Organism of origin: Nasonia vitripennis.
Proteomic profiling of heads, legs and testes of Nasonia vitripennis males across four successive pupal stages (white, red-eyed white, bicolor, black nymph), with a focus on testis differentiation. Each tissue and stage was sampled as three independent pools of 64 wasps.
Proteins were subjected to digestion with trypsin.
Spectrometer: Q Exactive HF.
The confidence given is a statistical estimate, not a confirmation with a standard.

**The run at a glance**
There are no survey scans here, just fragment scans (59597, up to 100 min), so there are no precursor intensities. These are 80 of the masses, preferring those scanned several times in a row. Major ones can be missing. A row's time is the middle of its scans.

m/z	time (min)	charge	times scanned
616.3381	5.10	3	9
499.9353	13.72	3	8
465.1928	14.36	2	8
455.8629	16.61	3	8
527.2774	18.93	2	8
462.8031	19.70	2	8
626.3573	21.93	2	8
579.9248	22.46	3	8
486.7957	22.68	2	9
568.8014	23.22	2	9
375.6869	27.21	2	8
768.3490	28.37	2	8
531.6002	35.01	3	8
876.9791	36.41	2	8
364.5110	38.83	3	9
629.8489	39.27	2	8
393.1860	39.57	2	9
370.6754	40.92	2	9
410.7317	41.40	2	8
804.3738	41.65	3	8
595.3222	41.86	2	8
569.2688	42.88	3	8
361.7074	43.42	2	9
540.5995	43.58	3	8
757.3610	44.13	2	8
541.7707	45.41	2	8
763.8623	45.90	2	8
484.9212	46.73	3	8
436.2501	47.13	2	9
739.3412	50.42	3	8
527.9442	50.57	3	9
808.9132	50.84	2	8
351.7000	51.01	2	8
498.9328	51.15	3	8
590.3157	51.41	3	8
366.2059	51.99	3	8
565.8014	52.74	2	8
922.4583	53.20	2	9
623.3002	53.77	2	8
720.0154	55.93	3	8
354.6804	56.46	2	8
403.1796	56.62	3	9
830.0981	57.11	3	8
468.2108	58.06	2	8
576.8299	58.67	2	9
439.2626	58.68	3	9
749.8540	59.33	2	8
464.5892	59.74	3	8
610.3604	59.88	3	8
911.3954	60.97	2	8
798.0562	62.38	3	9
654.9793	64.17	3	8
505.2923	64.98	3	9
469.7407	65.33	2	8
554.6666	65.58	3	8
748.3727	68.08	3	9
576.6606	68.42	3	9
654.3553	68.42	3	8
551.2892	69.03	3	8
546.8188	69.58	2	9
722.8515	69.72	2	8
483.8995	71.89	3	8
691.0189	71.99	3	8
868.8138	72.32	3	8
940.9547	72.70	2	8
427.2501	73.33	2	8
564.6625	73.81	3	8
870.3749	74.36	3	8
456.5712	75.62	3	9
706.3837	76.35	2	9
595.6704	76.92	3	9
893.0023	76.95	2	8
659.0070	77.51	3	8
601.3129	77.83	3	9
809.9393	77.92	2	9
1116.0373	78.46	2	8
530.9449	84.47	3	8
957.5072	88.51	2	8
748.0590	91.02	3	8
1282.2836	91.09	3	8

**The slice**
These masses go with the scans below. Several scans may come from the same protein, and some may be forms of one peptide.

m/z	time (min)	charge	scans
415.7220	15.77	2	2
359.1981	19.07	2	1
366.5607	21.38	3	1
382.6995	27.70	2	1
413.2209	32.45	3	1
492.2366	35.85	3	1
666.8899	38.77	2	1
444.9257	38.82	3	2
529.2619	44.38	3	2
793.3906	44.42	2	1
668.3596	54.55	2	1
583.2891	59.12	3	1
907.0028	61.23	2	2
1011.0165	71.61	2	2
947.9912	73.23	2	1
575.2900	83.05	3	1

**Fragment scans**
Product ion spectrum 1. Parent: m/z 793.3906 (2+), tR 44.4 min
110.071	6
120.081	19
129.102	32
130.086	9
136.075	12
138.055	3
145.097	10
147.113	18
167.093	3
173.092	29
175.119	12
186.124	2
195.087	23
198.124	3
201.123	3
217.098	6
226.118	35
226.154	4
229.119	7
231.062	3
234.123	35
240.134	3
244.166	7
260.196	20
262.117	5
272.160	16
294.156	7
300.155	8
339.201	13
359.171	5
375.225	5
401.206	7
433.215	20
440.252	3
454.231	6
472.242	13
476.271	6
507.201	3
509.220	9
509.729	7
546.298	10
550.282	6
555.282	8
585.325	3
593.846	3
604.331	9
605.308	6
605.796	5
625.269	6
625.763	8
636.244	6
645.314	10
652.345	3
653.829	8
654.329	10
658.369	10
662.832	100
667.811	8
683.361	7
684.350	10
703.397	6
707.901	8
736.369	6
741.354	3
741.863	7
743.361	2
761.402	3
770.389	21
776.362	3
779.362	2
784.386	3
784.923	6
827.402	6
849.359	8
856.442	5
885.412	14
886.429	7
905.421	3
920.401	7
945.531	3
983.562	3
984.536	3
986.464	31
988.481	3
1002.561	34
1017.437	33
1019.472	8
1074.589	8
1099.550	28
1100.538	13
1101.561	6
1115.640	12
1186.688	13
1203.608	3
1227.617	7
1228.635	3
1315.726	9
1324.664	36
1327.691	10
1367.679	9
Peptide: NFPQLTDSHIGNSR, probability 99%
Labelled peaks: {"175.119": "y1", "433.215": "y4", "546.298": "y5", "683.361": "y6", "770.389": "y7", "885.412": "y8", "986.464": "y9", "1099.550": "y10", "550.282": "y10^2", "1227.617": "y11", "1324.664": "y12", "662.832": "y12^2", "736.369": "y13^2", "262.117": "b2", "359.171": "b3", "605.796": "b11^2", "605.308": "y11-H2O^2", "653.829": "y12-H2O^2", "234.123": "a2", "784.386": "p-H2O^2", "339.201": "internal PQL", "440.252": "internal PQLT", "110.071": "Imm-H", "120.081": "Imm-F", "654.329": "y12-H2O^2+i"}

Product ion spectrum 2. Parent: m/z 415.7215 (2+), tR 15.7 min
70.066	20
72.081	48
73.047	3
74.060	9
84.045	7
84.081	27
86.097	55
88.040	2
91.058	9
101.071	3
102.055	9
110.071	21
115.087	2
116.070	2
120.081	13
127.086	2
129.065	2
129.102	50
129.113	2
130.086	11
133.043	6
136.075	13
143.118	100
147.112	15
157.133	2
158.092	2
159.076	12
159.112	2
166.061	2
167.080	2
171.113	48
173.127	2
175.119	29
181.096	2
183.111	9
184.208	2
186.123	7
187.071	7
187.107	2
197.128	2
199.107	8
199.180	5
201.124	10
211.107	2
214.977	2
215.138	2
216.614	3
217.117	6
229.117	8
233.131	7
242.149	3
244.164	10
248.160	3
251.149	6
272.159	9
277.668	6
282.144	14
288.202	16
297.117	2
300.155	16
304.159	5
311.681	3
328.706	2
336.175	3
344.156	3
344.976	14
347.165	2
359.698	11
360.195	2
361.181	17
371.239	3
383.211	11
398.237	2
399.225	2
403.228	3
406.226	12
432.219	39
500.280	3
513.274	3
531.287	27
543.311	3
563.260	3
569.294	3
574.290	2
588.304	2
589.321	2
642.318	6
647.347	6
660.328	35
Peptide: AVEVAGER, probability 99%
Labelled peaks: {"175.119": "y1", "304.159": "y2", "361.181": "y3", "432.219": "y4", "216.614": "y4^2", "531.287": "y5", "660.328": "y6", "171.113": "b2", "300.155": "b3", "399.225": "b4", "158.092": "y1-NH3", "344.156": "y3-NH3", "513.274": "y5-H2O", "642.318": "y6-H2O", "282.144": "b3-H2O", "143.118": "a2", "272.159": "a3", "101.071": "internal AG-CO", "129.065": "internal AG", "159.076": "internal GE-CO", "187.071": "internal GE", "201.124": "internal VE-CO", "211.107": "internal VE-H2O", "229.117": "internal VE", "72.081": "Imm-V", "84.045": "Imm-E-H2O", "102.055": "Imm-E", "129.113": "Imm-R"}

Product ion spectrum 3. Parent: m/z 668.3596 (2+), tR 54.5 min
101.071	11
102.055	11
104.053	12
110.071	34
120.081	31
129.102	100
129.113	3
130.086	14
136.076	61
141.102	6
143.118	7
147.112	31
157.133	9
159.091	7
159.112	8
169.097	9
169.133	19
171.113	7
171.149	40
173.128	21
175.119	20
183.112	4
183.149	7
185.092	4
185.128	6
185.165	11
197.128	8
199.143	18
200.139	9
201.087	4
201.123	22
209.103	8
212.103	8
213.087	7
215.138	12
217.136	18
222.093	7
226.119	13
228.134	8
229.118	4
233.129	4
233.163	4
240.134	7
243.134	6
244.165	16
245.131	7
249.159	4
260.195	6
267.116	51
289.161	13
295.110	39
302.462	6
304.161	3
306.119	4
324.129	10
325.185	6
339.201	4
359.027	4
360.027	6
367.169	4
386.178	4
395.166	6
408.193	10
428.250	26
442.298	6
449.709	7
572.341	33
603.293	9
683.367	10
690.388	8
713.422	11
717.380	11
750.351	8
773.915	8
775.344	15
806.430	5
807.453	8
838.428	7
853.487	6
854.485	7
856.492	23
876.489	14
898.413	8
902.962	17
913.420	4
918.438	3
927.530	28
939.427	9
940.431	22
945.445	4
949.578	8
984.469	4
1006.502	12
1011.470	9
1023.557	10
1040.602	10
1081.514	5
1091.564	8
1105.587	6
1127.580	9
Peptide: MYIAGVQPQLSK at M+1, probability 65%; alternatively other, probability 35%
Labelled peaks: {"147.112": "y1", "572.341": "y5", "856.492": "y8", "927.530": "y9", "1040.602": "y10", "295.110": "b2", "408.193": "b3", "129.102": "y1-H2O", "130.086": "y1-NH3", "683.367": "y6-NH3", "267.116": "a2", "228.134": "internal AGV", "325.185": "internal VQP", "339.201": "internal PQL", "101.071": "Imm-Q", "104.053": "Imm-M", "136.076": "Imm-Y"}

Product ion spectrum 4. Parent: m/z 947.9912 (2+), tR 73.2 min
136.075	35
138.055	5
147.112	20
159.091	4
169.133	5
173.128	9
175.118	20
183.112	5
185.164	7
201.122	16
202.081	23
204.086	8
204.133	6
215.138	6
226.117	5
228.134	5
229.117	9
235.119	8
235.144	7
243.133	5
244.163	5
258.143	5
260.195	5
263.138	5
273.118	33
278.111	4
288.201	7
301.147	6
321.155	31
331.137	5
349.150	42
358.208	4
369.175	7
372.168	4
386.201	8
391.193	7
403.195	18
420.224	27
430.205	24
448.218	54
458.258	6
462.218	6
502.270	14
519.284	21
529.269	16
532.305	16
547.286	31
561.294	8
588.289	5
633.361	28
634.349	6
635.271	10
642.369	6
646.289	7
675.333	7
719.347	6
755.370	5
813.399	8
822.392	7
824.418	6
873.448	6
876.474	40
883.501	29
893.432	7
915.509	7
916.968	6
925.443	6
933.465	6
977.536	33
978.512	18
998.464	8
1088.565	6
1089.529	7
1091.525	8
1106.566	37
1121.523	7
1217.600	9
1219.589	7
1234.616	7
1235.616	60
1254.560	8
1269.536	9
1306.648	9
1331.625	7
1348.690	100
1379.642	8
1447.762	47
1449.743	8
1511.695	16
Peptide: SGGFVVLEETGSVTSNAIK, probability 99%
Labelled peaks: {"147.112": "y1", "260.195": "y2", "532.305": "y5", "633.361": "y6", "876.474": "y9", "977.536": "y10", "1106.566": "y11", "1235.616": "y12", "1348.690": "y13", "1447.762": "y14", "202.081": "b3", "349.150": "b4", "448.218": "b5", "547.286": "b6", "1088.565": "y11-H2O", "1089.529": "y11-NH3", "1217.600": "y12-H2O", "331.137": "b4-H2O", "430.205": "b5-H2O", "529.269": "b6-H2O", "642.369": "b7-H2O", "321.155": "a4", "420.224": "a5", "173.128": "internal VT-CO", "183.112": "internal VT-H2O", "201.122": "internal VT", "215.138": "internal LE-CO", "243.133": "internal LE", "273.118": "internal SNA", "386.201": "internal SNAI"}

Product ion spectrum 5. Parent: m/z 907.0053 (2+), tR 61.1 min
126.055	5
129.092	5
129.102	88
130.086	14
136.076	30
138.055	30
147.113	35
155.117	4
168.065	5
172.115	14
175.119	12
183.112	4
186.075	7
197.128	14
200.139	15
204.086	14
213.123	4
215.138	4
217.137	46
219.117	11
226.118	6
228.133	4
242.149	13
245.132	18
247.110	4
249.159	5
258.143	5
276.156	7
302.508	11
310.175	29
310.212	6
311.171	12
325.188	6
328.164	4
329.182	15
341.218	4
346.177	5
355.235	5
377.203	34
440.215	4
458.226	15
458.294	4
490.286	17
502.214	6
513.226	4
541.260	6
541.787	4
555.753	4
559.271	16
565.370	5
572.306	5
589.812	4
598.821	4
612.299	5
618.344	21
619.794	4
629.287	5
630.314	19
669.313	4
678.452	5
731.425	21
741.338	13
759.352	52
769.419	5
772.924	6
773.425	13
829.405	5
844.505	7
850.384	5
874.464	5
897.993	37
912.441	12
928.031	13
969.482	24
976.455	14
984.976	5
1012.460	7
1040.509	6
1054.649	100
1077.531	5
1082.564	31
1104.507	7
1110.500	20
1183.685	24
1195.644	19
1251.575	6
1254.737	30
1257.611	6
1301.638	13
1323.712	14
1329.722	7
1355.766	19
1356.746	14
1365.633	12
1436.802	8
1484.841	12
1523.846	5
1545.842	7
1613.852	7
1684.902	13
Peptide: KAEETAEPIIIQITEK, probability 99%
Labelled peaks: {"147.113": "y1", "276.156": "y2", "377.203": "y3", "490.286": "y4", "618.344": "y5", "731.425": "y6", "844.505": "y7", "1054.649": "y9", "1183.685": "y10", "1254.737": "y11", "1355.766": "y12", "1484.841": "y13", "1613.852": "y14", "1684.902": "y15", "200.139": "b2", "329.182": "b3", "458.226": "b4", "559.271": "b5", "630.314": "b6", "759.352": "b7", "969.482": "b9", "1082.564": "b10", "541.787": "b10^2", "1195.644": "b11", "1323.712": "b12", "1436.802": "b13", "769.419": "b14^2", "129.102": "y1-H2O", "130.086": "y1-NH3", "258.143": "y2-H2O", "183.112": "b2-NH3", "311.171": "b3-H2O", "440.215": "b4-H2O", "541.260": "b5-H2O", "612.299": "b6-H2O", "741.338": "b7-H2O", "589.812": "b11-NH3^2", "897.993": "p-H2O^2", "197.128": "internal IT-H2O", "215.138": "internal IT", "242.149": "internal IQ", "355.235": "internal IIQ", "565.370": "internal PIIIQ", "678.452": "internal PIIIQI"}
Apparently also in the isolation window: MLTASTHLGTENVNFQM[+15.9949]EQYVYK, charge 3, m/z 907.42; its peaks: b2 245.132, y2 310.175, b3 346.177, y4 572.306, y6 829.405, y8 1104.507, y9 1251.575

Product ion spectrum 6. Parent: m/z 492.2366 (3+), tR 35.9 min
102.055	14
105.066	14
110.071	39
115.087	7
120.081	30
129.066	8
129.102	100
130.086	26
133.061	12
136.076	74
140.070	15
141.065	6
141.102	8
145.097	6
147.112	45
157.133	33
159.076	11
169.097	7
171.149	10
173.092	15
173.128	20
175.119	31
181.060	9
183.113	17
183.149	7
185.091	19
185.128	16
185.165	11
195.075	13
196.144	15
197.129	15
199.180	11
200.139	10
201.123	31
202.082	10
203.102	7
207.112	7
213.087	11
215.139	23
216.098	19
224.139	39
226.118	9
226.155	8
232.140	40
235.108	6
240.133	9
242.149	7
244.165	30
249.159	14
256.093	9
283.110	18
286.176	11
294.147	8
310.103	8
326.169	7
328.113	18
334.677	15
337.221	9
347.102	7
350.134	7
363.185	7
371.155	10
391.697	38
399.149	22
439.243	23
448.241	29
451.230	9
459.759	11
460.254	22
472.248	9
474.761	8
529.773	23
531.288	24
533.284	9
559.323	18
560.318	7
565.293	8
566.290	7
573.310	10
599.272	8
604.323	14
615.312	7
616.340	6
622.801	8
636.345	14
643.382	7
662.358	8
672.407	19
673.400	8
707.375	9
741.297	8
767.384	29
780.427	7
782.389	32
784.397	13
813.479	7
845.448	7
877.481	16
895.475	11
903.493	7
Peptide: ETDAYLGGHAIDGR, probability 99%
Labelled peaks: {"175.119": "y1", "232.140": "y2", "460.254": "y4", "531.288": "y5", "334.677": "y6^2", "363.185": "y7^2", "782.389": "y8", "391.697": "y8^2", "895.475": "y9", "448.241": "y9^2", "529.773": "y10^2", "565.293": "y11^2", "622.801": "y12^2", "326.169": "y6-NH3^2", "213.087": "b2-H2O", "328.113": "b3-H2O", "399.149": "b4-H2O", "102.055": "a1", "203.102": "a2", "350.134": "internal DAY", "110.071": "Imm-H", "136.076": "Imm-Y"}

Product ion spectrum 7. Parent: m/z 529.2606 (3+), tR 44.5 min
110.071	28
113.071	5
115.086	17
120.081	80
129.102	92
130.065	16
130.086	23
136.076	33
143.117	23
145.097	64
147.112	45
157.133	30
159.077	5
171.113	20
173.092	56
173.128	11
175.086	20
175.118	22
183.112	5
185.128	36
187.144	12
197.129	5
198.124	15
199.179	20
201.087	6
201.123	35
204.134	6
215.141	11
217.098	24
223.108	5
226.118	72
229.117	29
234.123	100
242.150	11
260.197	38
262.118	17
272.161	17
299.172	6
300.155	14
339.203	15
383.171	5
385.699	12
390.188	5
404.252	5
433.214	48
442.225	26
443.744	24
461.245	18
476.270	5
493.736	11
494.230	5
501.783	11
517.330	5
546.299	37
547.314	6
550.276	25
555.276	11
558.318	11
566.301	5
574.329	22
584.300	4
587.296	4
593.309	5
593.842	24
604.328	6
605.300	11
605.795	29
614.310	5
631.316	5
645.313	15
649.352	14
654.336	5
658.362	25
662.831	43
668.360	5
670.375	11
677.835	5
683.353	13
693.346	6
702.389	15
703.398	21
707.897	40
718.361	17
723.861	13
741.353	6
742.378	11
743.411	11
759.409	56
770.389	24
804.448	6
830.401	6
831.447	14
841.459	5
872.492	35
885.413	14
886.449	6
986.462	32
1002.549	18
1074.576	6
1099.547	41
The same neutral mass as scan 1, at another charge and at about the same time. The peaks in common include that scan's y5, y6, y7, y8, y9, y10, y10^2 and y12^2.
Peptide: NFPQLTDSHIGNSR, probability 99%
Labelled peaks: {"175.118": "y1", "433.214": "y4", "546.299": "y5", "683.353": "y6", "770.389": "y7", "385.699": "y7^2", "885.413": "y8", "986.462": "y9", "493.736": "y9^2", "1099.547": "y10", "550.276": "y10^2", "614.310": "y11^2", "662.831": "y12^2", "442.225": "y12^3", "262.118": "b2", "605.795": "b11^2", "605.300": "y11-H2O^2", "234.123": "a2", "339.203": "internal PQL", "555.276": "internal PQLTD", "110.071": "Imm-H", "120.081": "Imm-F"}

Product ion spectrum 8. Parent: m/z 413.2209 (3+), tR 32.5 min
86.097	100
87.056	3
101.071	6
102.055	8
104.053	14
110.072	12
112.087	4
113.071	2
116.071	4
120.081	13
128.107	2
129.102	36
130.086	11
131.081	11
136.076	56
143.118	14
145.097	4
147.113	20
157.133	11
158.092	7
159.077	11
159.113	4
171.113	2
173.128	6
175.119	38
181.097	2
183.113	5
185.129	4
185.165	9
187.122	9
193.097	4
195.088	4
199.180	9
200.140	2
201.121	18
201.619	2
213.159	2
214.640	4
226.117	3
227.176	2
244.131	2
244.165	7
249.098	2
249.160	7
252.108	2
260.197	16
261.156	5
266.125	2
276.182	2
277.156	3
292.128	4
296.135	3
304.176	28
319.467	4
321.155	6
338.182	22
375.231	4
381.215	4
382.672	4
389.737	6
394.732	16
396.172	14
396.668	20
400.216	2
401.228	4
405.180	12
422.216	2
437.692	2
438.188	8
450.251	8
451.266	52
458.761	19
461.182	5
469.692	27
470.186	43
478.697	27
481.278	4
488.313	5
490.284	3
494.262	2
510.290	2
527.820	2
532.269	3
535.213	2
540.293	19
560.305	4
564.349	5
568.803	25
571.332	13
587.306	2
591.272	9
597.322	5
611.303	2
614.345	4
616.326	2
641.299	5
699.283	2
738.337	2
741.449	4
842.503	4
Peptide: TGYQALC[+57.0215]IRR, probability 98%
Labelled peaks: {"175.119": "y1", "394.732": "y6^2", "458.761": "y7^2", "540.293": "y8^2", "568.803": "y9^2", "159.077": "b2", "532.269": "b9^2", "158.092": "y1-NH3", "587.306": "y4-NH3", "450.251": "y7-NH3^2", "131.081": "a2", "86.097": "Imm-L/I", "101.071": "Imm-Q", "112.087": "Imm-R-NH3", "136.076": "Imm-Y"}

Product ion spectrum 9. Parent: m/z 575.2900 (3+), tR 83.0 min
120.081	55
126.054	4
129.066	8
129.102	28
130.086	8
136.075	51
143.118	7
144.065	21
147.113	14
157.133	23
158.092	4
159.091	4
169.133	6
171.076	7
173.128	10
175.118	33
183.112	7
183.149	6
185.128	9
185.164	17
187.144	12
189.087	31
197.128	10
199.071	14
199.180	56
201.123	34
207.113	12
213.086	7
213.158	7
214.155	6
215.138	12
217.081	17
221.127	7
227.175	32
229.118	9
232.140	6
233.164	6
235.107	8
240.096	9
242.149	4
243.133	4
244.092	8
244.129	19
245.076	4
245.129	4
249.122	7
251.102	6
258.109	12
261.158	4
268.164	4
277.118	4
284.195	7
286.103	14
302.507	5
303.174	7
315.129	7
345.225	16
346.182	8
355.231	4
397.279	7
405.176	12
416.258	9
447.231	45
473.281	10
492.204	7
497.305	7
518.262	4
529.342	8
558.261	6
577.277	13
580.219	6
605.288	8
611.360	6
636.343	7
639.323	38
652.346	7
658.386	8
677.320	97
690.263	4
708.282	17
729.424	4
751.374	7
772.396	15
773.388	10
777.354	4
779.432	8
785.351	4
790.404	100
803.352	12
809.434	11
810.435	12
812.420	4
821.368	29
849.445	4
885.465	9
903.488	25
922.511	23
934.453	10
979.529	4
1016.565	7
Peptide: DTSFEQLILTETNGR, probability 99%
Labelled peaks: {"175.118": "y1", "232.140": "y2", "346.182": "y3", "447.231": "y4", "677.320": "y6", "790.404": "y7", "903.488": "y8", "1016.565": "y9", "217.081": "b2", "580.219": "b5", "708.282": "b6", "821.368": "b7", "934.453": "b8", "158.092": "y1-NH3", "558.261": "y5-H2O", "772.396": "y7-H2O", "199.071": "b2-H2O", "286.103": "b3-H2O", "803.352": "b7-H2O", "189.087": "a2", "187.144": "internal LT-CO", "197.128": "internal LT-H2O", "199.180": "internal LI-CO", "207.113": "internal SF-CO", "214.155": "internal QL-CO", "215.138": "internal LT", "227.175": "internal LI", "235.107": "internal SF", "240.096": "internal EQ-H2O", "242.149": "internal QL", "249.122": "internal FE-CO", "258.109": "internal EQ", "277.118": "internal FE", "355.231": "internal QLI", "405.176": "internal FEQ", "492.204": "internal SFEQ", "518.262": "internal FEQL", "120.081": "Imm-F"}

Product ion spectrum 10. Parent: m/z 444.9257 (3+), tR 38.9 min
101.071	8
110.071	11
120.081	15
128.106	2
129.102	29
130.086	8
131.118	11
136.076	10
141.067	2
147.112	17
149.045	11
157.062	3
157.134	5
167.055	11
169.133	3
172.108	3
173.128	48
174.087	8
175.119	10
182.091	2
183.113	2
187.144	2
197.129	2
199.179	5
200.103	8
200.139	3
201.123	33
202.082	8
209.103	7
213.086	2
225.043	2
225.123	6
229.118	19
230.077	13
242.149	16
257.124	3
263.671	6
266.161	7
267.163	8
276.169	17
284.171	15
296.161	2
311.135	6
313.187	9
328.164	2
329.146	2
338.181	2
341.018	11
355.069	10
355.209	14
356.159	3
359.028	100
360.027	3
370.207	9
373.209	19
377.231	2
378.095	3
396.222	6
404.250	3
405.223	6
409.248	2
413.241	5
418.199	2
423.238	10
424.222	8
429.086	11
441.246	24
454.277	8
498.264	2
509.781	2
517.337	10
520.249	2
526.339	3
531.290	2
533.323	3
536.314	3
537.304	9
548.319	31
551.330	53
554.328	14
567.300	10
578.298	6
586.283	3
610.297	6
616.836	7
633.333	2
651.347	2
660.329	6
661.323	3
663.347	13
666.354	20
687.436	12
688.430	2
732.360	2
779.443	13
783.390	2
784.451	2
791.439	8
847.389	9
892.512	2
Peptide: LQQAIIDPVAHK, probability 99%
Labelled peaks: {"147.112": "y1", "284.171": "y2", "355.209": "y3", "454.277": "y4", "551.330": "y5", "276.169": "y5^2", "666.354": "y6", "779.443": "y7", "892.512": "y8", "242.149": "b2", "370.207": "b3", "441.246": "b4", "554.328": "b5", "129.102": "y1-H2O", "130.086": "y1-NH3", "266.161": "y2-H2O", "338.181": "y3-NH3", "225.123": "b2-NH3", "423.238": "b4-H2O", "424.222": "b4-NH3", "536.314": "b5-H2O", "537.304": "b5-NH3", "313.187": "internal QAI", "328.164": "internal QQA", "405.223": "internal PVAH", "413.241": "internal AIID", "101.071": "Imm-Q", "110.071": "Imm-H"}

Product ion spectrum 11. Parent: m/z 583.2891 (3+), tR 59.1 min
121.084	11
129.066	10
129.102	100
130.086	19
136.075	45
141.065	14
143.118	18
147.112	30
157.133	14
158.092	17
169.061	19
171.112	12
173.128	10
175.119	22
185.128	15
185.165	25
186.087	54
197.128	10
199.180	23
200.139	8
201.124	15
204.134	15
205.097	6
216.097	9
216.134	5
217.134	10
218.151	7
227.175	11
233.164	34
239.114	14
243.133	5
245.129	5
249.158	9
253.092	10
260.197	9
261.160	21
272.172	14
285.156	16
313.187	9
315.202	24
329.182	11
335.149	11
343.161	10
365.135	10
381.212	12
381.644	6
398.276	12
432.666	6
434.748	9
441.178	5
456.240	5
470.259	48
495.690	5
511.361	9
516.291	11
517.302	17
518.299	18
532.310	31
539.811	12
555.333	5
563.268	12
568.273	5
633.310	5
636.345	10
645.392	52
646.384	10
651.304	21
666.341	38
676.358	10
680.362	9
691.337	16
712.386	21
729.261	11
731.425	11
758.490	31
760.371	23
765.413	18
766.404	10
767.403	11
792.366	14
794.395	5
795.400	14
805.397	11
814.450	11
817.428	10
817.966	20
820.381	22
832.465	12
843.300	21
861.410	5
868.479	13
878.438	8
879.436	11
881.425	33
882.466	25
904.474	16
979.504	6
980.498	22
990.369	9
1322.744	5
Peptide: DHTNNM[+15.9949]NFLLTNIGK, probability 90%
Labelled peaks: {"147.112": "y1", "204.134": "y2", "216.134": "y4^2", "532.310": "y5", "645.392": "y6", "253.092": "b2", "729.261": "b6", "365.135": "b6^2", "843.300": "b7", "990.369": "b8", "495.690": "b8^2", "129.102": "y1-H2O", "130.086": "y1-NH3", "792.366": "b14-H2O^2"}
Apparently also in the isolation window: KEYFINNAVAVDSFK, charge 3, m/z 582.30; its peaks: y3 381.212, b4 568.273, y6 666.341, y7 765.413, b6 795.400

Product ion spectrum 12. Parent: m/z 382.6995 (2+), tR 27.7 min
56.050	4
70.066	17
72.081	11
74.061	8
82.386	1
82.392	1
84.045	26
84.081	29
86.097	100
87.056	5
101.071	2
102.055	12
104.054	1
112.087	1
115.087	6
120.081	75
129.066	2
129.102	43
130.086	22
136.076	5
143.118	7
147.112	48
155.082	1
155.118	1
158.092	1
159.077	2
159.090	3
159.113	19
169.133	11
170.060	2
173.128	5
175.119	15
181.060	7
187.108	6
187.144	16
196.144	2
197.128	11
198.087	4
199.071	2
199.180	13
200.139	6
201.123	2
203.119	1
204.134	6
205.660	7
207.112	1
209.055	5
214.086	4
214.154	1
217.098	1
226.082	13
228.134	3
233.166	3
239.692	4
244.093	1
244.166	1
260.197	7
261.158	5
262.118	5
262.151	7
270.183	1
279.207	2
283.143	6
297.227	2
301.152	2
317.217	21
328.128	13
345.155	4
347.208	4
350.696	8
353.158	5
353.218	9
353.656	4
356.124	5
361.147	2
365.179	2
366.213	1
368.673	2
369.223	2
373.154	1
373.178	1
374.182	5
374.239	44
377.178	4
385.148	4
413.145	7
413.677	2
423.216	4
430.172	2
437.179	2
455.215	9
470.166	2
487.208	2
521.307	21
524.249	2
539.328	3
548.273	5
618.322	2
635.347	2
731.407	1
Peptide: ENFGGIK, probability 99%
Labelled peaks: {"147.112": "y1", "260.197": "y2", "317.217": "y3", "374.239": "y4", "521.307": "y5", "261.158": "y5^2", "635.347": "y6", "244.093": "b2", "129.102": "y1-H2O", "130.086": "y1-NH3", "618.322": "y6-NH3", "226.082": "b2-H2O", "373.154": "b3-H2O", "430.172": "b4-H2O", "102.055": "a1", "374.182": "p-NH3^2", "228.134": "internal GGI", "262.118": "internal NF", "84.045": "Imm-E-H2O", "84.081": "Imm-K-NH3", "86.097": "Imm-L/I", "87.056": "Imm-N", "120.081": "Imm-F"}

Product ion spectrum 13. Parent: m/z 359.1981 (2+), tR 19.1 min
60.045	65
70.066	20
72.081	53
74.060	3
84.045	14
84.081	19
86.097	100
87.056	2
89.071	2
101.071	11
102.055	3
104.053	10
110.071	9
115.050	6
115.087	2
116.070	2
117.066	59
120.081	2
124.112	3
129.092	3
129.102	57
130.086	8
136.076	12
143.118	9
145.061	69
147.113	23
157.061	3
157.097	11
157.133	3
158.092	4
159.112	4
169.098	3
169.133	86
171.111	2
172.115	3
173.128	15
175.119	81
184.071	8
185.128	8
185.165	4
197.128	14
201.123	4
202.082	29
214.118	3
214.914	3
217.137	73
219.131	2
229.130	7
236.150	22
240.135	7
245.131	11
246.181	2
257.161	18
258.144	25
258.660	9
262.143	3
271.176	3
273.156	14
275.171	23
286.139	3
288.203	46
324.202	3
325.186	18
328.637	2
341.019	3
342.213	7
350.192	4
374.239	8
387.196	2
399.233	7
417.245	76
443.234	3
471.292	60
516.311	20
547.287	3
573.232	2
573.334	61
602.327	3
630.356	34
Peptide: SGGVELR, probability 75%; alternatively SGGVEIR, probability 25%
Labelled peaks under the best match: {"175.119": "y1", "288.203": "y2", "417.245": "y3", "516.311": "y4", "258.660": "y4^2", "573.334": "y5", "630.356": "y6", "145.061": "b2", "202.082": "b3", "158.092": "y1-NH3", "271.176": "y2-NH3", "399.233": "y3-H2O", "184.071": "b3-H2O", "60.045": "a1", "117.066": "a2", "350.192": "p-H2O^2", "87.056": "internal GG-CO", "115.050": "internal GG", "129.102": "internal GV-CO", "157.097": "internal GV", "214.118": "internal GGV", "286.139": "internal GVE", "72.081": "Imm-V", "84.045": "Imm-E-H2O", "86.097": "Imm-L/I", "102.055": "Imm-E"}

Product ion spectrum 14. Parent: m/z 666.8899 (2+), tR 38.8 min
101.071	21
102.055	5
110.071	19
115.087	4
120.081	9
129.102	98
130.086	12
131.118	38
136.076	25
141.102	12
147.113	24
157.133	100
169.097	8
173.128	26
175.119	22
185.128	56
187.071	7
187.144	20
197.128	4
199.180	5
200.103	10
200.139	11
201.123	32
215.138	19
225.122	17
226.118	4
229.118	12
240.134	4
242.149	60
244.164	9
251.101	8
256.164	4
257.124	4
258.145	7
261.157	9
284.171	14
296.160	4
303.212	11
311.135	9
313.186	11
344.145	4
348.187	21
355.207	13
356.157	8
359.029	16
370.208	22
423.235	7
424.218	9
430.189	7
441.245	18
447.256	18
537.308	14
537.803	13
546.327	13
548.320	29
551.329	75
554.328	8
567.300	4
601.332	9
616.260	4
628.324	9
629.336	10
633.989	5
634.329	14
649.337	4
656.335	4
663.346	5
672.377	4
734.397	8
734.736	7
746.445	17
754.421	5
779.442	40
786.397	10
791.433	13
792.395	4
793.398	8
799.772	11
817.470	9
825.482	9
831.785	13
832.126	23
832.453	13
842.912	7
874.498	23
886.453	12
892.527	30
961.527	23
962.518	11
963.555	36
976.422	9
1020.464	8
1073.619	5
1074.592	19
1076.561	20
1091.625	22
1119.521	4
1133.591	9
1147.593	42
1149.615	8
Same neutral mass as scan 10, at another charge and at about the same time. Shared peaks include that scan's b4, b5, y1, y2, y3, y5, y7 and y8.
Peptide: LQQAIIDPVAHK, probability 90%
Labelled peaks: {"147.113": "y1", "284.171": "y2", "355.207": "y3", "551.329": "y5", "779.442": "y7", "892.527": "y8", "963.555": "y9", "1091.625": "y10", "242.149": "b2", "370.208": "b3", "441.245": "b4", "554.328": "b5", "129.102": "y1-H2O", "130.086": "y1-NH3", "649.337": "y6-NH3", "1073.619": "y10-H2O", "1074.592": "y10-NH3", "537.803": "y10-NH3^2", "601.332": "y11-H2O^2", "225.122": "b2-NH3", "423.235": "b4-H2O", "424.218": "b4-NH3", "537.308": "b5-NH3", "961.527": "b9-NH3", "313.186": "internal QAI", "101.071": "Imm-Q", "110.071": "Imm-H"}
Apparently also in the isolation window: AIADSGATVVVSGGK, charge 2, m/z 666.36; its peaks: b2 185.128, b3 256.164, y3 261.157, y4 348.187, y5 447.256, y6 546.327, y8 746.445, b9 786.397, y10 874.498, y12 1076.561, y13 1147.593

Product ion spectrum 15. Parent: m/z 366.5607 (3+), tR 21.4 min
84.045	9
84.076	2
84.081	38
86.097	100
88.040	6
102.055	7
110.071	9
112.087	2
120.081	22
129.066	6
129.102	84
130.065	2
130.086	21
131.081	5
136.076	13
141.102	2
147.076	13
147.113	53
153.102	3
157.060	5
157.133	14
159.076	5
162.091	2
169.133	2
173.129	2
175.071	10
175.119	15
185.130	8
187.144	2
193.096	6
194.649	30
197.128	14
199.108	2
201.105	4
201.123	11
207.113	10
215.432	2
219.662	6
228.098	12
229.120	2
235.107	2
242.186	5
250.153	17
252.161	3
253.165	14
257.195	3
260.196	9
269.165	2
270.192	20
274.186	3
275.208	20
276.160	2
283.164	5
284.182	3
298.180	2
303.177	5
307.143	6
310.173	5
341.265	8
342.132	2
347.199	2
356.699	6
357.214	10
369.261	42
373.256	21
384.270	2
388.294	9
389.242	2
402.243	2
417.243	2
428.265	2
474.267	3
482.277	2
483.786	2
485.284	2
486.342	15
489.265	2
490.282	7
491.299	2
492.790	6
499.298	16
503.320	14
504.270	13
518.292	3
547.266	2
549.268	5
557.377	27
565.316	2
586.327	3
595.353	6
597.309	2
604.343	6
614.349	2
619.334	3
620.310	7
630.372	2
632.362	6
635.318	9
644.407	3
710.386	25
Peptide: IRVPEDIKK, probability 99%
Labelled peaks: {"147.113": "y1", "275.208": "y2", "388.294": "y3", "194.649": "y3^2", "503.320": "y4", "252.161": "y4^2", "632.362": "y5", "492.790": "y8^2", "270.192": "b2", "369.261": "b3", "595.353": "b5", "298.180": "b5^2", "710.386": "b6", "129.102": "y1-H2O", "130.086": "y1-NH3", "257.195": "y2-H2O", "614.349": "y5-H2O", "356.699": "y6-NH3^2", "483.786": "y8-H2O^2", "253.165": "b2-NH3", "341.265": "a3", "342.132": "internal PED", "357.214": "internal DIK", "84.045": "Imm-E-H2O", "84.081": "Imm-K-NH3", "86.097": "Imm-L/I", "88.040": "Imm-D", "102.055": "Imm-E", "112.087": "Imm-R-NH3"}

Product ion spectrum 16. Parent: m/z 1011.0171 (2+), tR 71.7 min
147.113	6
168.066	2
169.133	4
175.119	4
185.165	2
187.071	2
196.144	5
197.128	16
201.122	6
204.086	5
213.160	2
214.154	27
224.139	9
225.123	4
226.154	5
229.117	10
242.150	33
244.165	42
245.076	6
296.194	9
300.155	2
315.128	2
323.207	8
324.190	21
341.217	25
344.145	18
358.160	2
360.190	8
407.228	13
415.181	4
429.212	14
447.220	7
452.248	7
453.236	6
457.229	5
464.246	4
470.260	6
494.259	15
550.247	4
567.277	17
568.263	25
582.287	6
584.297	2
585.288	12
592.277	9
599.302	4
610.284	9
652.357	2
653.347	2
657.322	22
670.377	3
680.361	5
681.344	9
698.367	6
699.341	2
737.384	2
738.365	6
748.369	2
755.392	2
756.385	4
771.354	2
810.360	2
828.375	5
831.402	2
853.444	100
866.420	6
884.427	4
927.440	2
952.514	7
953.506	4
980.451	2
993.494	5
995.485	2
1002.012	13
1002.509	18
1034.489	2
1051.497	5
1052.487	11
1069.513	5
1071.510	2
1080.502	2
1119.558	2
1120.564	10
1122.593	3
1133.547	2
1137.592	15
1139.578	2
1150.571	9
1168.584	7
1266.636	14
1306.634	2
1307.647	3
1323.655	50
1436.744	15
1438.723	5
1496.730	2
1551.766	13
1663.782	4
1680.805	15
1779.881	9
Peptide: QLVEDLGEQGVPVYSYPK, probability 99%
Labelled peaks: {"147.113": "y1", "244.165": "y2", "407.228": "y3", "494.259": "y4", "657.322": "y5", "756.385": "y6", "853.444": "y7", "952.514": "y8", "1137.592": "y10", "1266.636": "y11", "1323.655": "y12", "1436.744": "y13", "1551.766": "y14", "1680.805": "y15", "1779.881": "y16", "242.150": "b2", "341.217": "b3", "470.260": "b4", "585.288": "b5", "698.367": "b6", "755.392": "b7", "884.427": "b8", "1069.513": "b10", "1168.584": "b11", "226.154": "y2-H2O", "1120.564": "y10-NH3", "1306.634": "y12-NH3", "1663.782": "y15-NH3", "224.139": "b2-H2O", "225.123": "b2-NH3", "323.207": "b3-H2O", "324.190": "b3-NH3", "452.248": "b4-H2O", "453.236": "b4-NH3", "567.277": "b5-H2O", "568.263": "b5-NH3", "680.361": "b6-H2O", "681.344": "b6-NH3", "737.384": "b7-H2O", "738.365": "b7-NH3", "866.420": "b8-H2O", "1051.497": "b10-H2O", "1052.487": "b10-NH3", "1150.571": "b11-H2O", "214.154": "a2", "670.377": "a6", "1002.012": "p-H2O^2", "1002.509": "p-NH3^2", "169.133": "internal VP-CO", "185.165": "internal LV-CO", "187.071": "internal GE", "197.128": "internal VP", "201.122": "internal VE-CO", "213.160": "internal LV", "229.117": "internal VE", "245.076": "internal ED", "296.194": "internal VPV", "300.155": "internal LGE", "315.128": "internal GEQ", "344.145": "internal VED", "358.160": "internal EDL", "360.190": "internal PVY", "415.181": "internal EDLG", "447.220": "internal PVYS", "457.229": "internal LVED", "610.284": "internal PVYSY"}

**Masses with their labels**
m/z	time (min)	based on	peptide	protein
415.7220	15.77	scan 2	AVEVAGER	Fatty acid synthase (A0A7M7GC03)
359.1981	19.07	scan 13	SGGVELR (I or L uncertain)	Fatty acid synthase (A0A7M7GC03)
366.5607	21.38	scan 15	IRVPEDIKK	Fatty acid synthase (A0A7M7GC03)
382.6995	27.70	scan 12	ENFGGIK	Fatty acid synthase (A0A7M7GC03)
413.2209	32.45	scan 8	TGYQALC[+57.0215]IRR	Fatty acid synthase (A0A7M7GC03)
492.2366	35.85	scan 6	ETDAYLGGHAIDGR	Fatty acid synthase (A0A7M7GC03)
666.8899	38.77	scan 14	LQQAIIDPVAHK	Fatty acid synthase (A0A7M7GC03)
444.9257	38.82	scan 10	LQQAIIDPVAHK	Fatty acid synthase (A0A7M7GC03)
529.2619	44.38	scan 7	NFPQLTDSHIGNSR	Fatty acid synthase (A0A7M7GC03)
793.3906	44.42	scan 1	NFPQLTDSHIGNSR	Fatty acid synthase (A0A7M7GC03)
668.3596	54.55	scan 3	MYIAGVQPQLSK at M+1 (uncertain)	Fatty acid synthase (A0A7M7GC03), if the peptide is right
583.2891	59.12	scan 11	DHTNNM[+15.9949]NFLLTNIGK	Fatty acid synthase (A0A7M7GC03)
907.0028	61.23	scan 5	KAEETAEPIIIQITEK	Fatty acid synthase (A0A7M7GC03)
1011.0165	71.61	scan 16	QLVEDLGEQGVPVYSYPK	Fatty acid synthase (A0A7M7GC03)
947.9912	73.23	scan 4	SGGFVVLEETGSVTSNAIK	Fatty acid synthase (A0A7M7GC03)
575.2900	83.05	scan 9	DTSFEQLILTETNGR	Fatty acid synthase (A0A7M7GC03)

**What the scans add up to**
- Scans 1, 2, 4, 5, 6, 7, 8, 9, 10, 11, 12, 13, 14, 15 and 16: 13 peptides of Fatty acid synthase (100121447, A0A7M7GC03). These scans cover residues 813-827, 891-904, 979-987, 1073-1102, 1108-1114, 1168-1174, 1177-1184, 1269-1287, 1309-1324, 1615-1643 and 1825-1834 of its 2398 residues. Scan 3 may belong here too.